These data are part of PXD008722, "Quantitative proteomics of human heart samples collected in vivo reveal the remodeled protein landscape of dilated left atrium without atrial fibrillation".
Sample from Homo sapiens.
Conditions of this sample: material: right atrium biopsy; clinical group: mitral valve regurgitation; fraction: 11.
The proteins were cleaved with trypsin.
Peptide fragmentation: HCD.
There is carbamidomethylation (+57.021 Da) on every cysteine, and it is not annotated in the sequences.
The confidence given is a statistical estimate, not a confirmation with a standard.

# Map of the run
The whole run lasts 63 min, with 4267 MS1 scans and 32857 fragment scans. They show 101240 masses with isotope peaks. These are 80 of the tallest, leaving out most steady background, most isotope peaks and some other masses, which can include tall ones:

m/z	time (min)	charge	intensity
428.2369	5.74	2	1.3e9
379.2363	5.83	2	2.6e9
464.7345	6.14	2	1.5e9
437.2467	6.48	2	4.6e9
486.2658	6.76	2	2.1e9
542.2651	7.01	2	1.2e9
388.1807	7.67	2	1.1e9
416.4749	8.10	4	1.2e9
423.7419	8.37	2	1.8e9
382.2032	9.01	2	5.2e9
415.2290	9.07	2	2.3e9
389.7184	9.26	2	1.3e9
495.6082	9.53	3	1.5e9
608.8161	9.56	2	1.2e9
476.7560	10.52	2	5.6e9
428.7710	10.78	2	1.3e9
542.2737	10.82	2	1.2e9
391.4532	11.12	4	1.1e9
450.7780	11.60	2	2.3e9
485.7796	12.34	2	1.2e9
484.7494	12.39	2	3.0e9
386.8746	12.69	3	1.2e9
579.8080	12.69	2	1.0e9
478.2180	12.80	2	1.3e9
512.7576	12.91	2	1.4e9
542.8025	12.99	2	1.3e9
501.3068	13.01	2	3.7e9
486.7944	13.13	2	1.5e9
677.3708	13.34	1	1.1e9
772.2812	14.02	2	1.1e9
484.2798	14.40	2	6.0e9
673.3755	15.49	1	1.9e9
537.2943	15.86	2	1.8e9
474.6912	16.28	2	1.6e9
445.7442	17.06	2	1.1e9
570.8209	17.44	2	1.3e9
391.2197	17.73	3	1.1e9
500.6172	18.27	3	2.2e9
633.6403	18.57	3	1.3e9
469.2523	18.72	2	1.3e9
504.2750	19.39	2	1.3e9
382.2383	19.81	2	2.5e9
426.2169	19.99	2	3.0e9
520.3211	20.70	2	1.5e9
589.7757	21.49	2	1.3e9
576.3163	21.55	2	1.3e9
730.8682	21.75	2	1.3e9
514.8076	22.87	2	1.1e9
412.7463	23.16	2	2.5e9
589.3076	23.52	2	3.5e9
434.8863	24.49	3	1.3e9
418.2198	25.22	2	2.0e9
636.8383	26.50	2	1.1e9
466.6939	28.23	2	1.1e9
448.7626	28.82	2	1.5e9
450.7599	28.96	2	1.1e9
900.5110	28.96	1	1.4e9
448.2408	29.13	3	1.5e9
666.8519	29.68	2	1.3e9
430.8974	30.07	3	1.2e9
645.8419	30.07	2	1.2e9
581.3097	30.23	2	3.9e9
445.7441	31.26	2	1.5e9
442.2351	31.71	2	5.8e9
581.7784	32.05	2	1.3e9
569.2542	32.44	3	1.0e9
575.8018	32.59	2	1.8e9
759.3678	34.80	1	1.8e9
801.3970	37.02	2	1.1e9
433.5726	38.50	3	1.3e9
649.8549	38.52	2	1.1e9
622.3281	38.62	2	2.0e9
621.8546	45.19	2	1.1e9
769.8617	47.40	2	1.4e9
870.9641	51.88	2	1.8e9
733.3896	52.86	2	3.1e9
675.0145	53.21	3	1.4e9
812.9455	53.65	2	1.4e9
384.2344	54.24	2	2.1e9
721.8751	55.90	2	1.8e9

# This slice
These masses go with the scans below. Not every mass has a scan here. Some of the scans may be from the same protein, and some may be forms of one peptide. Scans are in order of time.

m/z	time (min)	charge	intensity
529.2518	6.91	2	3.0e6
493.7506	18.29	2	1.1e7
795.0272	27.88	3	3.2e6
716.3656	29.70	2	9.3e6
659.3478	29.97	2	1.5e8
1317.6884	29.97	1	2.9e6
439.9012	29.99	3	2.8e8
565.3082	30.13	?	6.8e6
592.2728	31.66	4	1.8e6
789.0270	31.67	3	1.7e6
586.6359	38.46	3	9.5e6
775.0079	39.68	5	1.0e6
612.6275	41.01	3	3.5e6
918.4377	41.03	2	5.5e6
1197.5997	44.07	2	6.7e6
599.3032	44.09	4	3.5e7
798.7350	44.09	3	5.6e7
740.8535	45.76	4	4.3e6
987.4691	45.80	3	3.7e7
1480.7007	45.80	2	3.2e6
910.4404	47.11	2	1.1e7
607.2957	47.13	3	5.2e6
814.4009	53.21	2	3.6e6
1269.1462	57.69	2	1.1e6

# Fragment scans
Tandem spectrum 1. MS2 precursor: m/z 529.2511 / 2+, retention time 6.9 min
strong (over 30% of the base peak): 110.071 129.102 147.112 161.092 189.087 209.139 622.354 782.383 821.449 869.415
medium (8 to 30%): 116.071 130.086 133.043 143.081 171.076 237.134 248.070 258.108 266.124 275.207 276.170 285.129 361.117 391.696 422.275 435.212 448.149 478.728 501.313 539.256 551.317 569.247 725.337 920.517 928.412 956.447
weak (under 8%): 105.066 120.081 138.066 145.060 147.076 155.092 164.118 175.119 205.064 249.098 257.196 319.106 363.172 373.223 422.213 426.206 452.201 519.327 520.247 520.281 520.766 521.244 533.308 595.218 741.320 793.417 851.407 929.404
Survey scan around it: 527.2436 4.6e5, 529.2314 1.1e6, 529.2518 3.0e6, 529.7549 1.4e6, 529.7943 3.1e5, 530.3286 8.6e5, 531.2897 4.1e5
Explained peaks: 120.081 imm F | 129.102 y1-18 | 130.086 y1-17 | 133.043 imm C(cam) | 147.112 y1 | 161.092 a2 | 171.076 b2-18 | 189.087 b2 | 248.070 int. SC | 257.196 y2-18 | 258.108 b3-18 | 275.207 y2 | 276.170 int. FK | 319.106 int. SCA | 361.117 int. CAE | 391.696 y6^2+ | 422.275 y3 | 426.206 y7-18^2+ | 435.212 y7^2+ | 448.149 int. SCAE | 478.728 y8^2+ | 520.247 prec-18^2+ | 533.308 y4-18 | 551.317 y4 | 622.354 y5 | 782.383 y6 | 851.407 y7-18 | 869.415 y7 | 956.447 y8
Proposed peptide: TSSCAEFKK
Confidence: very strong
Also possible: none

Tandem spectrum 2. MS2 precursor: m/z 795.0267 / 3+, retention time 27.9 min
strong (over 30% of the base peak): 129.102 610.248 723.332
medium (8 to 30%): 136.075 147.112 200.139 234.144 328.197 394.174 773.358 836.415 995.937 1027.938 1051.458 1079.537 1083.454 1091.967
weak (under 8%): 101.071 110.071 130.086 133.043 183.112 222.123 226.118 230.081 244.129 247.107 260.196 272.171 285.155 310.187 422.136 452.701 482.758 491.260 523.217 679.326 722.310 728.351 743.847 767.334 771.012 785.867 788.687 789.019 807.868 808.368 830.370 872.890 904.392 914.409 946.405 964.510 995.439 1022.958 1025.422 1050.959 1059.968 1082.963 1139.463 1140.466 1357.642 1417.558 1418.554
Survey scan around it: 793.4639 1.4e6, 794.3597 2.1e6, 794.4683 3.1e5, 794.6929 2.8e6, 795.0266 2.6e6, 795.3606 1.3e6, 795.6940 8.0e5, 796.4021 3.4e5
Explained peaks: 101.071 imm Q | 129.102 y1-18 | 130.086 y1-17 | 133.043 imm C(cam) | 136.075 imm Y | 147.112 y1 | 183.112 b2-17 | 200.139 b2 | 234.144 y2 | 244.129 int. DK | 310.187 b3-18 | 328.197 b3 | 394.174 y3 | 482.758 y8^2+ | 491.260 b4 | 523.217 y4 | 610.248 y5 | 679.326 y11^2+ | 723.332 y6 | 743.847 y12^2+ | 767.334 b6 | 771.012 y18^3+ | 773.358 prec-64^3+ | 788.687 prec-18^3+ | 789.019 prec-17^3+ | 808.368 y13^2+ | 830.370 b13^2+ | 836.415 y7 | 872.890 y14^2+ | 946.405 y15^2+ | 964.510 y8 | 995.937 y16-64^2+ | 1025.422 b8 | 1027.938 y16^2+ | 1059.968 y17-64^2+ | 1079.537 y9 | 1082.963 y17-18^2+ | 1083.454 y17-17^2+ | 1091.967 y17^2+ | 1357.642 y11 | 1418.554 b11
Proposed peptide: AKQYM[+15.9949]EEEN[+0.9840]YDKIISECSK via the M+1 peak
Confidence: moderate
Also possible: AKQYM[+15.9949]EEENYDKIISECSK via the M+2 peak (very weak)
Deamidation and a 13C precursor both add about 1 Da.

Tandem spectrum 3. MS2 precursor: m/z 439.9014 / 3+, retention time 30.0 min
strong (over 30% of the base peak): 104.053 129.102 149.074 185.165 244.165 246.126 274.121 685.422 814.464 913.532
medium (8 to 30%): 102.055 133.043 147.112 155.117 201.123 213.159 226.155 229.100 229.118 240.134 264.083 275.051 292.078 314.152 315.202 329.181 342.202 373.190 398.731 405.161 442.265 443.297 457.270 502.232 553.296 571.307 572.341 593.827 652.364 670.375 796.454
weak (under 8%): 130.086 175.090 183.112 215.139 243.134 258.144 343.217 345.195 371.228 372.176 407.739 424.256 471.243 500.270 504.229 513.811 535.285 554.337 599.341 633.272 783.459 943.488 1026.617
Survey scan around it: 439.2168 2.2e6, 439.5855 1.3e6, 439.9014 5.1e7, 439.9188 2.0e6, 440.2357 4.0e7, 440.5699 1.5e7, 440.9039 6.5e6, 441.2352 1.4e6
Explained peaks: 102.055 imm E | 104.053 imm M | 129.102 y1-18 | 130.086 y1-17 | 133.043 imm C(cam) | 147.112 y1 | 185.165 int. LV-28 | 201.123 int. VE-28 | 213.159 int. LV | 215.139 int. EI-28 | 226.155 y2-18 | 229.118 int. VE | 240.134 int. EK-18 | 243.134 int. EI | 244.165 y2 | 246.126 int. CL-28 | 258.144 int. EK | 264.083 a2 | 274.121 int. CL | 292.078 b2 | 315.202 y3 | 329.181 int. EKA | 342.202 int. LVE | 343.217 y6^2+ | 371.228 int. IEK | 372.176 int. EIE | 373.190 int. CLV | 398.731 y7-18^2+ | 405.161 b3 | 407.739 y7^2+ | 442.265 int. IEKA | 443.297 y4 | 457.270 y8^2+ | 471.243 int. VEIE | 500.270 int. EIEK | 502.232 int. CLVE | 504.229 b4 | 513.811 y9^2+ | 572.341 y5 | 593.827 y10^2+ | 633.272 b5 | 685.422 y6 | 796.454 y7-18 | 814.464 y7 | 913.532 y8 | 1026.617 y9
Proposed peptide: MCLVEIEKAPK
Confidence: very strong
Also possible: none

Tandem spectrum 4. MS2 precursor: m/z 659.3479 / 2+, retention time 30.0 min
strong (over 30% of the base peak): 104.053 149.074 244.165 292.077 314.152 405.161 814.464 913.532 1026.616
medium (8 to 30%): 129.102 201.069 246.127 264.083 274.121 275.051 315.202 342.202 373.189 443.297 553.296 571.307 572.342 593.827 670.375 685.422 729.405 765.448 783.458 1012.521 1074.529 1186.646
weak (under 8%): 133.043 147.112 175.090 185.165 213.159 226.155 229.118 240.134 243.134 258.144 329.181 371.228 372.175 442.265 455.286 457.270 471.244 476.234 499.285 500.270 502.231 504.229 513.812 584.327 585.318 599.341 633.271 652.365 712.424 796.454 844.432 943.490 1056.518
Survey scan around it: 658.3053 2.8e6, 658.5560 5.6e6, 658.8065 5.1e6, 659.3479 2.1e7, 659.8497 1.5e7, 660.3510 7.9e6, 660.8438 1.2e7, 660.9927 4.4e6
Same neutral mass as scan 3, in a different charge state and at about the same time. The peaks in common include that scan's y5, y6, y7, y8, y8^2+, y9, y9^2+ and y10^2+.
Explained peaks: 104.053 imm M | 129.102 y1-18 | 133.043 imm C(cam) | 147.112 y1 | 185.165 int. LV-28 | 213.159 int. LV | 226.155 y2-18 | 229.118 int. VE | 240.134 int. EK-18 | 243.134 int. EI | 244.165 y2 | 246.127 int. CL-28 | 258.144 int. EK | 264.083 a2 | 274.121 int. CL | 292.077 b2 | 315.202 y3 | 329.181 int. EKA | 342.202 int. LVE | 371.228 int. IEK | 372.175 int. EIE | 373.189 int. CLV | 405.161 b3 | 442.265 int. IEKA | 443.297 y4 | 455.286 int. LVEI | 457.270 y8^2+ | 471.244 int. VEIE | 476.234 a4 | 500.270 int. EIEK | 502.231 int. CLVE | 504.229 b4 | 513.812 y9^2+ | 572.342 y5 | 585.318 y10-17^2+ | 593.827 y10^2+ | 633.271 b5 | 685.422 y6 | 796.454 y7-18 | 814.464 y7 | 913.532 y8 | 1026.616 y9 | 1056.518 b9-18 | 1074.529 b9 | 1186.646 y10
Proposed peptide: MCLVEIEKAPK
Confidence: very strong
Also possible: none

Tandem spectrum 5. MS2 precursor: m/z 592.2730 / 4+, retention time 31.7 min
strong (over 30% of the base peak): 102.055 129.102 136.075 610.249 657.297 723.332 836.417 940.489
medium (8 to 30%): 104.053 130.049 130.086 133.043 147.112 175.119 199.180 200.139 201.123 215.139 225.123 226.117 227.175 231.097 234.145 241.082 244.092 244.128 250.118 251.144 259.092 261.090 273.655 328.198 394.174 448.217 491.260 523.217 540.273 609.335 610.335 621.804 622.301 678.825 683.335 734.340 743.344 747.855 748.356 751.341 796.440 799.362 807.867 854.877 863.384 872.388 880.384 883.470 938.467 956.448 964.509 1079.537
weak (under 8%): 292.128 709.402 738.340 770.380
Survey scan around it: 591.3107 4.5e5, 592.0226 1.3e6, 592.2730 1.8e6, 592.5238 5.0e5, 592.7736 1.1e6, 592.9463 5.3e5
Explained peaks: 102.055 imm E | 104.053 imm M | 129.102 y1-18 | 130.086 y1-17 | 133.043 imm C(cam) | 136.075 imm Y | 147.112 y1 | 199.180 int. II-28 | 200.139 b2 | 201.123 int. IS | 227.175 int. II | 231.097 int. EE-28 | 234.145 y2 | 241.082 int. EE-18 | 244.092 int. EN | 244.128 int. DK | 259.092 int. EE | 261.090 int. ME | 292.128 int. QY | 328.198 b3 | 394.174 y3 | 491.260 b4 | 523.217 y4 | 540.273 y9^2+ | 610.249 y5 | 621.804 y10^2+ | 622.301 b5 | 678.825 y11^2+ | 723.332 y6 | 734.340 y12-18^2+ | 743.344 y12^2+ | 751.341 b6 | 807.867 y13^2+ | 836.417 y7 | 863.384 y14-18^2+ | 872.388 y14^2+ | 880.384 b7 | 964.509 y8 | 1079.537 y9
Proposed peptide: AKQYMEEENYDKIISECSK via the M+1 peak
Confidence: very strong
Also possible: none

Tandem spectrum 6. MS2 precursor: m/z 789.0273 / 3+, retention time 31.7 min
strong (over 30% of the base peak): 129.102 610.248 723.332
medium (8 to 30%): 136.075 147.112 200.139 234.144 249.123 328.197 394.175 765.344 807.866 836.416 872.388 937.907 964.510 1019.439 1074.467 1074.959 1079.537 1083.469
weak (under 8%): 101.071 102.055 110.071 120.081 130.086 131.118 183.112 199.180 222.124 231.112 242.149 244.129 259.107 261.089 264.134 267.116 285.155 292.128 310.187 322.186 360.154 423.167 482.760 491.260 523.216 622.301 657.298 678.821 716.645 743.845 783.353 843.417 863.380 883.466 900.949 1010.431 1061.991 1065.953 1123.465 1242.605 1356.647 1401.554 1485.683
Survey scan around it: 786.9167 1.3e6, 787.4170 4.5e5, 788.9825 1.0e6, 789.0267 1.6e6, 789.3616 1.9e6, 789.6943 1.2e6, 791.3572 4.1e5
Explained peaks: 101.071 imm Q | 102.055 imm E | 129.102 y1-18 | 130.086 y1-17 | 136.075 imm Y | 147.112 y1 | 183.112 b2-17 | 200.139 b2 | 234.144 y2 | 244.129 int. DK | 261.089 int. ME | 264.134 int. QY-28 | 292.128 int. QY | 310.187 b3-18 | 328.197 b3 | 394.175 y3 | 423.167 int. QYM | 482.760 y8^2+ | 491.260 b4 | 523.216 y4 | 610.248 y5 | 622.301 b5 | 678.821 y11^2+ | 723.332 y6 | 765.344 y18^3+ | 783.353 prec-17^3+ | 807.866 y13^2+ | 836.416 y7 | 863.380 y14-18^2+ | 872.388 y14^2+ | 937.907 y15^2+ | 964.510 y8 | 1010.431 y16-18^2+ | 1019.439 y16^2+ | 1074.467 y17-18^2+ | 1074.959 y17-17^2+ | 1079.537 y9 | 1083.469 y17^2+ | 1123.465 b9 | 1242.605 y10 | 1356.647 y11 | 1401.554 b11 | 1485.683 y12
Proposed peptide: AKQYMEEENYDKIISECSK
Confidence: very strong
Also possible: none

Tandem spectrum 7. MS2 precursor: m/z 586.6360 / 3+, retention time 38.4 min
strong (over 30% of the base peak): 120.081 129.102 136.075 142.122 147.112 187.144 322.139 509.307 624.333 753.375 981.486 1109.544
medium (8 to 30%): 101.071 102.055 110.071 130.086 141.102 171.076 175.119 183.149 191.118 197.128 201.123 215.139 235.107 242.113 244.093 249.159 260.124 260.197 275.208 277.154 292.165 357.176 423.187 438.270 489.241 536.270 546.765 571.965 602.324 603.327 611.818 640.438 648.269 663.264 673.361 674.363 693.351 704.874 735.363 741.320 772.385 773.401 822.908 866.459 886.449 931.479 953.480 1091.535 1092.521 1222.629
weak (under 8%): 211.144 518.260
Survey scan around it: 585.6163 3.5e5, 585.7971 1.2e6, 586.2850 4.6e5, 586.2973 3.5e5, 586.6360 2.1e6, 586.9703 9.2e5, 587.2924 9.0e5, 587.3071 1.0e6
Explained peaks: -
Proposed peptide: no reliable match

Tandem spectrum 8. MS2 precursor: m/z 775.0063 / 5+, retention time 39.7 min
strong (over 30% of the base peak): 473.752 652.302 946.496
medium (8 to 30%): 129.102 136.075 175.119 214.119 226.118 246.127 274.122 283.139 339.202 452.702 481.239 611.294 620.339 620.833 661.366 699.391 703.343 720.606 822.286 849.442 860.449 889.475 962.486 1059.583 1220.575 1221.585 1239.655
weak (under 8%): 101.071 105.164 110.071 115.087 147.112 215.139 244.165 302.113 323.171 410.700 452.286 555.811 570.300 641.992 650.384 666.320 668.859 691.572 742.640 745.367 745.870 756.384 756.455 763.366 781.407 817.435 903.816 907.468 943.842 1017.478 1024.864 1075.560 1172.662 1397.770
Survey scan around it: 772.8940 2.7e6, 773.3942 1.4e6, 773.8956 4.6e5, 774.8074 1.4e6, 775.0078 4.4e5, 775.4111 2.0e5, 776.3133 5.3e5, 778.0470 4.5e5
Explained peaks: 101.071 imm Q | 110.071 imm H | 129.102 y1-18 | 147.112 y1 | 244.165 y2 | 283.139 int. PGQ | 323.171 int. PPQ | 339.202 int. PQL | 452.286 int. PQLL | 473.752 y8^2+ | 481.239 int. PPQAS | 555.811 b11^2+ | 620.339 b12^2+ | 650.384 int. PTPQLL | 668.859 b13^2+ | 699.391 y12^2+ | 703.343 int. PPIEEH | 756.455 b7 | 781.407 b15^2+ | 849.442 y7 | 860.449 b17^2+ | 946.496 y8 | 1059.583 y9 | 1075.560 y21^2+ | 1172.662 y10 | 1239.655 b12 | 1397.770 y12
Proposed peptide: LKVKEASPADAEPPQASPGQGAGSPTPQLLPPIEEHPK via the M+2 peak
Confidence: strong
Also possible: none

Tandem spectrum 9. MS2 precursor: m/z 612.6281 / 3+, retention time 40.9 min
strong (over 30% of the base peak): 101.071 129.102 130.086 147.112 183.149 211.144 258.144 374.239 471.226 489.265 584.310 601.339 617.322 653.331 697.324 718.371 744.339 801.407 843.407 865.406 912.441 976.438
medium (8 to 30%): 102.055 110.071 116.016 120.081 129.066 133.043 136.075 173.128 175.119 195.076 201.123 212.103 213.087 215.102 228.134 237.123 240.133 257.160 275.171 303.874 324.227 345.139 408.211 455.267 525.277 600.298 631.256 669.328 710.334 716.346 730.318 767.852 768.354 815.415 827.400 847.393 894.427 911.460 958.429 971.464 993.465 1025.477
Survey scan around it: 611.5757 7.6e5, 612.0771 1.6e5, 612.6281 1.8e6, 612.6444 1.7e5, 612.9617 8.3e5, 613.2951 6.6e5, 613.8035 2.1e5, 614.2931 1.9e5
Explained peaks: 101.071 imm Q | 102.055 imm E | 129.102 y1-18 | 130.086 y1-17 | 133.043 imm C(cam) | 147.112 y1 | 183.149 a2 | 211.144 b2 | 215.102 int. DV | 228.134 int. VQ | 257.160 y2-18 | 258.144 y2-17 | 275.171 y2 | 324.227 b3 | 345.139 int. TQD | 374.239 y3 | 455.267 b4 | 471.226 int. PLME | 489.265 y4 | 584.310 b5 | 600.298 y5-17 | 617.322 y5 | 631.256 int. PLMEC | 716.346 a6 | 718.371 y6 | 744.339 b6 | 801.407 y7-64 | 815.415 a7 | 843.407 b7 | 847.393 y7-18 | 865.406 y7 | 971.464 b8 | 976.438 y8-17 | 993.465 y8
Proposed peptide: LPLMECVQM[+15.9949]TQDVQK
Confidence: very strong
Also possible: none

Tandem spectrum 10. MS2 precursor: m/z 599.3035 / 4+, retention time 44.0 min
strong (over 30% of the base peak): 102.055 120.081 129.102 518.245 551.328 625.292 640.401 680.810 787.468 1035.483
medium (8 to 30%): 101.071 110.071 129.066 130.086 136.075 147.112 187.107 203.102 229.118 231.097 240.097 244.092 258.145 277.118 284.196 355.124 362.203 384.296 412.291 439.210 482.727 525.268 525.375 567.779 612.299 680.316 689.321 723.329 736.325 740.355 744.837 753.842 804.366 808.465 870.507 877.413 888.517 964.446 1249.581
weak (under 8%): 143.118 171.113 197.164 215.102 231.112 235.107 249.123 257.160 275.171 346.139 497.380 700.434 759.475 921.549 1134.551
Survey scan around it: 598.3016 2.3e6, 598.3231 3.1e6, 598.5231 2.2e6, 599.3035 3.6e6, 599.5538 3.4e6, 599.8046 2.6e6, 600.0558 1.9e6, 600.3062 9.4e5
Explained peaks: 101.071 imm Q | 102.055 imm E | 110.071 imm H | 120.081 imm F | 129.102 y1-18 | 130.086 y1-17 | 136.075 imm Y | 143.118 int. LG-28 | 147.112 y1 | 171.113 int. LG | 187.107 int. DV-28 | 203.102 int. TE-28 | 215.102 int. DV | 229.118 int. LD | 231.097 int. TE | 231.112 int. FT-18 | 244.092 int. QD | 249.123 int. FT | 257.160 y2-18 | 258.145 y2-17 | 275.171 y2 | 284.196 int. LGI | 362.203 y3 | 384.296 a4 | 412.291 b4 | 439.210 y7^2+ | 482.727 y8^2+ | 497.380 a5 | 518.245 y9^2+ | 525.268 y4 | 525.375 b5 | 567.779 y10^2+ | 612.299 y5 | 625.292 y11^2+ | 640.401 b6 | 680.316 y12-18^2+ | 680.810 y12-17^2+ | 689.321 y12^2+ | 723.329 y6-17 | 740.355 y6 | 744.837 y13-18^2+ | 753.842 y13^2+ | 759.475 a7 | 787.468 b7 | 804.366 y14^2+ | 870.507 b8-18 | 877.413 y7 | 888.517 b8 | 964.446 y8 | 1035.483 y9 | 1134.551 y10 | 1249.581 y11
Proposed peptide: KLGILDFTEQDVASHQSYSQK
Confidence: very strong
Also possible: none

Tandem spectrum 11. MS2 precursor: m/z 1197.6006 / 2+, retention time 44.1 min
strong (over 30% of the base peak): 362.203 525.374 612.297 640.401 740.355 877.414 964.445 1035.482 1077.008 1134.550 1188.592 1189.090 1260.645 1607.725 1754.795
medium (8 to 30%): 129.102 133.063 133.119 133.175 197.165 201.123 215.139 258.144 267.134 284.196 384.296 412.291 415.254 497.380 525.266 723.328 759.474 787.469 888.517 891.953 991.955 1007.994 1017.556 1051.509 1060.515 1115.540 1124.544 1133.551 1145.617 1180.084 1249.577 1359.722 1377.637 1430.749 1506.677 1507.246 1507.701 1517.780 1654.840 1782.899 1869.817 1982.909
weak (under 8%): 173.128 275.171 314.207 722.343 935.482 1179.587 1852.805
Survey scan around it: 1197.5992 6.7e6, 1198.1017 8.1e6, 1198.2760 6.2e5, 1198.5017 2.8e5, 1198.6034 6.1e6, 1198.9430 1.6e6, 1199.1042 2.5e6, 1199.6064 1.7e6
The same neutral mass as scan 10, at another charge and at about the same time. Recurring here: that scan's y4, y5, y6, y7, y8, y9, y10 and y11.
Explained peaks: 129.102 y1-18 | 258.144 y2-17 | 275.171 y2 | 284.196 int. LGI | 362.203 y3 | 384.296 a4 | 412.291 b4 | 497.380 a5 | 525.266 y4 | 525.374 b5 | 612.297 y5 | 640.401 b6 | 722.343 y6-18 | 723.328 y6-17 | 740.355 y6 | 759.474 a7 | 787.469 b7 | 877.414 y7 | 888.517 b8 | 891.953 b16^2+ | 964.445 y8 | 991.955 y17^2+ | 1007.994 b18-18^2+ | 1017.556 b9 | 1035.482 y9 | 1051.509 b19-18^2+ | 1060.515 b19^2+ | 1077.008 y19^2+ | 1115.540 b20-18^2+ | 1124.544 b20^2+ | 1133.551 y20^2+ | 1134.550 y10 | 1145.617 b10 | 1188.592 prec-18^2+ | 1189.090 prec-17^2+ | 1249.577 y11 | 1260.645 b11 | 1359.722 b12 | 1377.637 y12 | 1430.749 b13 | 1506.677 y13 | 1517.780 b14 | 1607.725 y14 | 1654.840 b15 | 1754.795 y15 | 1782.899 b16 | 1852.805 y16-17 | 1869.817 y16 | 1982.909 y17
Proposed peptide: KLGILDFTEQDVASHQSYSQK
Confidence: very strong
Also possible: none

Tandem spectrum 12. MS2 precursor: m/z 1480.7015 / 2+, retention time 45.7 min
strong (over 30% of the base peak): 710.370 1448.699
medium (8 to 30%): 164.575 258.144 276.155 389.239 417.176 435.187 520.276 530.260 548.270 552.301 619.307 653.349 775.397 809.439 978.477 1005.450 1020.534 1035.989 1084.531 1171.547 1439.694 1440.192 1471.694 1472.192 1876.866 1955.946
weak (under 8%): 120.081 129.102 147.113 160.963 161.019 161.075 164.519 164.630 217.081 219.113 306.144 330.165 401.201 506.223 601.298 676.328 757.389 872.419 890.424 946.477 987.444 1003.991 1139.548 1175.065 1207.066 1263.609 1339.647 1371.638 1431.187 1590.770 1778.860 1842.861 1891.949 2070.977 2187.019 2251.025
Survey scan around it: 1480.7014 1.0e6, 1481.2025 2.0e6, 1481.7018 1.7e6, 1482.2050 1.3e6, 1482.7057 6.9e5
Explained peaks: 120.081 imm F | 129.102 y1-18 | 147.113 y1 | 217.081 int. SE | 219.113 b2 | 258.144 y2-18 | 276.155 y2 | 306.144 b3 | 330.165 int. SEI | 389.239 y3 | 401.201 int. ASEI | 417.176 b4-18 | 435.187 b4 | 520.276 a5 | 530.260 b5-18 | 548.270 b5 | 552.301 y4 | 601.298 b6-18 | 619.307 b6 | 653.349 y5 | 676.328 b7 | 710.370 y6 | 757.389 b8-18 | 775.397 b8 | 809.439 y7 | 872.419 b9-18 | 890.424 b9 | 946.477 y18-64^2+ | 978.477 y18^2+ | 987.444 b10-18 | 1003.991 y19-64^2+ | 1005.450 b10 | 1020.534 y9-64 | 1035.989 y19^2+ | 1084.531 y9 | 1139.548 y22-64^2+ | 1171.547 y22^2+ | 1175.065 y23-64^2+ | 1207.066 y23^2+ | 1263.609 y24^2+ | 1339.647 y26-64^2+ | 1371.638 y26^2+ | 1448.699 prec-64^2+ | 1471.694 prec-18^2+ | 1472.192 prec-17^2+ | 1590.770 b16 | 1778.860 y17-64 | 1842.861 y17 | 1876.866 b19 | 1891.949 y18-64 | 1955.946 y18 | 2070.977 y19 | 2187.019 b22-64 | 2251.025 b22
Proposed peptide: FASEIAGVDDLGTTGRGNDM[+15.9949]QVGTYIEK
Confidence: very strong
Also possible: none

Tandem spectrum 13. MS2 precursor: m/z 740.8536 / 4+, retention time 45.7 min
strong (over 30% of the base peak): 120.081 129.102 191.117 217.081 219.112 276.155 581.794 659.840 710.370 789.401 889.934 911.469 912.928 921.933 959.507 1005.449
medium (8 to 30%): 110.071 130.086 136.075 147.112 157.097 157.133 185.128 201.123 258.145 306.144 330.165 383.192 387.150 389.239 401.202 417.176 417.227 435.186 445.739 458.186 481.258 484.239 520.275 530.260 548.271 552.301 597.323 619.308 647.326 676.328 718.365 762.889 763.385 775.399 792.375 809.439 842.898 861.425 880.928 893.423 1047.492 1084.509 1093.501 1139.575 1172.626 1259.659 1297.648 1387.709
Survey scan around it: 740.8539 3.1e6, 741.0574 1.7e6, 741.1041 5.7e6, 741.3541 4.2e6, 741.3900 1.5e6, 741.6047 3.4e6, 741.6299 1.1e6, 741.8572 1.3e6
Same neutral mass as scan 12, at another charge and at about the same time. The peaks in common include that scan's b8, b10, y1, y2, y3, y4, y6 and y7.
Explained peaks: 120.081 imm F | 129.102 y1-18 | 130.086 y1-17 | 136.075 imm Y | 147.112 y1 | 157.097 int. GV | 157.133 int. IA-28 | 185.128 int. IA | 191.117 a2 | 217.081 int. SE | 219.112 b2 | 258.145 y2-18 | 276.155 y2 | 306.144 b3 | 330.165 int. SEI | 387.150 int. GVDD | 389.239 y3 | 401.202 int. ASEI | 417.176 b4-18 | 435.186 b4 | 520.275 a5 | 530.260 b5-18 | 548.271 b5 | 552.301 y4 | 619.308 b6 | 676.328 b7 | 710.370 y6 | 775.399 b8 | 792.375 y14^2+ | 809.439 y7 | 842.898 y15^2+ | 861.425 y16-64^2+ | 889.934 y17-64^2+ | 893.423 y16^2+ | 912.928 y17-18^2+ | 921.933 y17^2+ | 1005.449 b10 | 1093.501 y20^2+
Proposed peptide: FASEIAGVDDLGTTGRGNDM[+15.9949]QVGTYIEK
Confidence: very strong
Also possible: none

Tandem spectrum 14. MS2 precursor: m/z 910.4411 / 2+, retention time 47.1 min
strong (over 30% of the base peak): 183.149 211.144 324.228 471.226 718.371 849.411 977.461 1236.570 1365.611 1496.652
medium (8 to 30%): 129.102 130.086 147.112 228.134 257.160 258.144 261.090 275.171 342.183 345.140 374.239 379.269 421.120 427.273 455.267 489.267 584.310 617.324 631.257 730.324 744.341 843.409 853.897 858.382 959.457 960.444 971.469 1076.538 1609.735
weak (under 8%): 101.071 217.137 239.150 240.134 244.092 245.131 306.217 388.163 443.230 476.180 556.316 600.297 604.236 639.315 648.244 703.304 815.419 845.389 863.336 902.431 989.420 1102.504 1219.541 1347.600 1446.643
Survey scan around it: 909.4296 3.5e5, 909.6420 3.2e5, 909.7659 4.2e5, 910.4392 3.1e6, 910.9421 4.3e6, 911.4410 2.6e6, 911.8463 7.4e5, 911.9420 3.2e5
Compared with scan 9, the neutral mass is about 15.99 Da lighter. Recurring here: that scan's b7, b8, y1, y2, y3, y4, y5 and y6. Shifted by that mass: scan 9's y7 to 849.411, y8 to 977.461.
Explained peaks: 101.071 imm Q | 129.102 y1-18 | 130.086 y1-17 | 147.112 y1 | 183.149 a2 | 211.144 b2 | 217.137 int. LM-28 | 228.134 int. VQ | 244.092 int. QD | 245.131 int. LM | 257.160 y2-18 | 258.144 y2-17 | 261.090 int. ME | 275.171 y2 | 306.217 b3-18 | 324.228 b3 | 342.183 int. PLM | 345.140 int. TQD | 374.239 y3 | 388.163 int. CVQ | 421.120 int. MEC | 427.273 a4 | 455.267 b4 | 471.226 int. PLME | 476.180 int. MTQD | 489.267 y4 | 556.316 a5 | 584.310 b5 | 600.297 y5-17 | 617.324 y5 | 631.257 int. PLMEC | 718.371 y6 | 730.324 int. PLMECV | 744.341 b6 | 815.419 a7 | 843.409 b7 | 845.389 y14-17^2+ | 849.411 y7 | 853.897 y14^2+ | 959.457 y8-18 | 960.444 y8-17 | 971.469 b8 | 977.461 y8 | 1076.538 y9 | 1102.504 b9 | 1219.541 y10-17 | 1236.570 y10 | 1347.600 y11-18 | 1365.611 y11 | 1446.643 b12 | 1496.652 y12 | 1609.735 y13
Proposed peptide: LPLMECVQMTQDVQK
Confidence: very strong
Also possible: none

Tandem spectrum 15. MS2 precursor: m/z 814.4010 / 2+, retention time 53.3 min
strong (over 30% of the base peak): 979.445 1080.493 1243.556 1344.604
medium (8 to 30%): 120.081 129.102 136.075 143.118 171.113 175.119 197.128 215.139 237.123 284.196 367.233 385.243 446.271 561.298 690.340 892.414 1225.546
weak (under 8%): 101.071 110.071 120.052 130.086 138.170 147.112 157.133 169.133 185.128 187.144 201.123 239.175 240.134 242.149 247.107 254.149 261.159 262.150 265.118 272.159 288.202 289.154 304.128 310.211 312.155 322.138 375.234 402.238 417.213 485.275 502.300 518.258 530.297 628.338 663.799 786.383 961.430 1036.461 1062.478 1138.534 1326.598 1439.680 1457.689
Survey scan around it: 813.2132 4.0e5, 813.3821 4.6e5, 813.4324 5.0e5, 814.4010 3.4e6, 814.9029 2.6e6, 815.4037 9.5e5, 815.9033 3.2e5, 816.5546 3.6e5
Explained peaks: 136.075 imm Y | 143.118 a2 | 157.133 int. AL-28 | 171.113 b2 | 175.119 y1 | 185.128 int. AL | 187.144 int. LT-28 | 197.128 int. LT-18 | 201.123 int. LS | 215.139 int. LT | 237.123 int. TY-28 | 247.107 int. TY-18 | 254.149 int. ALS-18 | 262.150 y2 | 265.118 int. TY | 272.159 int. ALS | 284.196 b3 | 367.233 b4-18 | 375.234 y3 | 385.243 b4 | 446.271 y4 | 530.297 b5-18 | 561.298 y5 | 663.799 y11-18^2+ | 690.340 y6 | 892.414 y7 | 961.430 y8-18 | 979.445 y8 | 1062.478 y9-18 | 1080.493 y9 | 1225.546 y10-18 | 1243.556 y10 | 1326.598 y11-18 | 1344.604 y11 | 1439.680 y12-18 | 1457.689 y12
Proposed peptide: GLLTYTSW[+15.9949]EDALSR
Confidence: strong
Also possible: none

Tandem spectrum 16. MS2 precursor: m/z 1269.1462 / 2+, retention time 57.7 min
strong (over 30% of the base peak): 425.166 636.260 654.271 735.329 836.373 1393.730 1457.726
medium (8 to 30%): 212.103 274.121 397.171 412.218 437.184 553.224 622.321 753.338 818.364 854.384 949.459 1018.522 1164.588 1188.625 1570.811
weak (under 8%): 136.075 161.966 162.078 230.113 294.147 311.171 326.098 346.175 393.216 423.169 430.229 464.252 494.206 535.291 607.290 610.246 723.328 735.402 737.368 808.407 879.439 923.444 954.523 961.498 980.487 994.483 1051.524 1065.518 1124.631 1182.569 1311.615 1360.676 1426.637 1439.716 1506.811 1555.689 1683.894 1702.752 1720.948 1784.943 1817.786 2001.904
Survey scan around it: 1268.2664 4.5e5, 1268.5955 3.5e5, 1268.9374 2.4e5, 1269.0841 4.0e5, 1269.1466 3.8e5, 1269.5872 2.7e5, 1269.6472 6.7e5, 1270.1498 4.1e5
Explained peaks: 136.075 imm Y | 464.252 b4 | 535.291 b5 | 622.321 b6 | 735.402 b7 | 980.487 b9 | 1051.524 b10
Proposed peptide: VIHNASIMNAEAAGGYRYISLER via the M+2 peak
Confidence: very weak
Also possible: none

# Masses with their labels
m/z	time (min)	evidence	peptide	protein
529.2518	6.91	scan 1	TSSCAEFKK	CD34
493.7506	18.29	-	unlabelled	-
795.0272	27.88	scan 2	AKQYM[+15.9949]EEEN[+0.9840]YDKIISECSK via the M+1 peak (uncertain)	TOMM70
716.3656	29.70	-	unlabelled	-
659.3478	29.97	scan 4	MCLVEIEKAPK	NDUFS1
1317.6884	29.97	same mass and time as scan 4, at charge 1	MCLVEIEKAPK	NDUFS1
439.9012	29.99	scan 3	MCLVEIEKAPK	NDUFS1
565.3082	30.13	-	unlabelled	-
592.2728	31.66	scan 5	AKQYMEEENYDKIISECSK via the M+1 peak	TOMM70
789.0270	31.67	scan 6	AKQYMEEENYDKIISECSK	TOMM70
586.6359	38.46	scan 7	unlabelled	-
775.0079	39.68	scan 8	LKVKEASPADAEPPQASPGQGAGSPTPQLLPPIEEHPK via the M+2 peak	MYBPHL
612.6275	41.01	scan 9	LPLMECVQM[+15.9949]TQDVQK	PFKP
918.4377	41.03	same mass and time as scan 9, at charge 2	LPLMECVQM[+15.9949]TQDVQK	PFKP
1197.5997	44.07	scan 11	KLGILDFTEQDVASHQSYSQK	CD34
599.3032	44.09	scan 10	KLGILDFTEQDVASHQSYSQK	CD34
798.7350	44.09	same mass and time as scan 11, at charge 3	KLGILDFTEQDVASHQSYSQK	CD34
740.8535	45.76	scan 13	FASEIAGVDDLGTTGRGNDM[+15.9949]QVGTYIEK	NDUFS1
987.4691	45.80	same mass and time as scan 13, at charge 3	FASEIAGVDDLGTTGRGNDM[+15.9949]QVGTYIEK	NDUFS1
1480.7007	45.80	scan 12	FASEIAGVDDLGTTGRGNDM[+15.9949]QVGTYIEK	NDUFS1
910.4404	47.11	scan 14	LPLMECVQMTQDVQK	PFKP
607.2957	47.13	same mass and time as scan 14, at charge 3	LPLMECVQMTQDVQK	PFKP
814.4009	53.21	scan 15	GLLTYTSW[+15.9949]EDALSR	NDUFS1
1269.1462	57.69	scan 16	VIHNASIMNAEAAGGYRYISLER via the M+2 peak (only a guess)	-

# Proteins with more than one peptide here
- Scans 1, 10 and 11: 2 peptides of Hematopoietic progenitor cell antigen CD34 (CD34, P28906). These scans cover residues 196-204 and 269-289 of its 385 residues.
- Scans 3, 4, 12, 13 and 15: 3 peptides of NADH-ubiquinone oxidoreductase 75 kDa subunit, mitochondrial (NDUFS1, P28331). These scans cover residues 77-87, 185-212 and 312-325 of its 727 residues.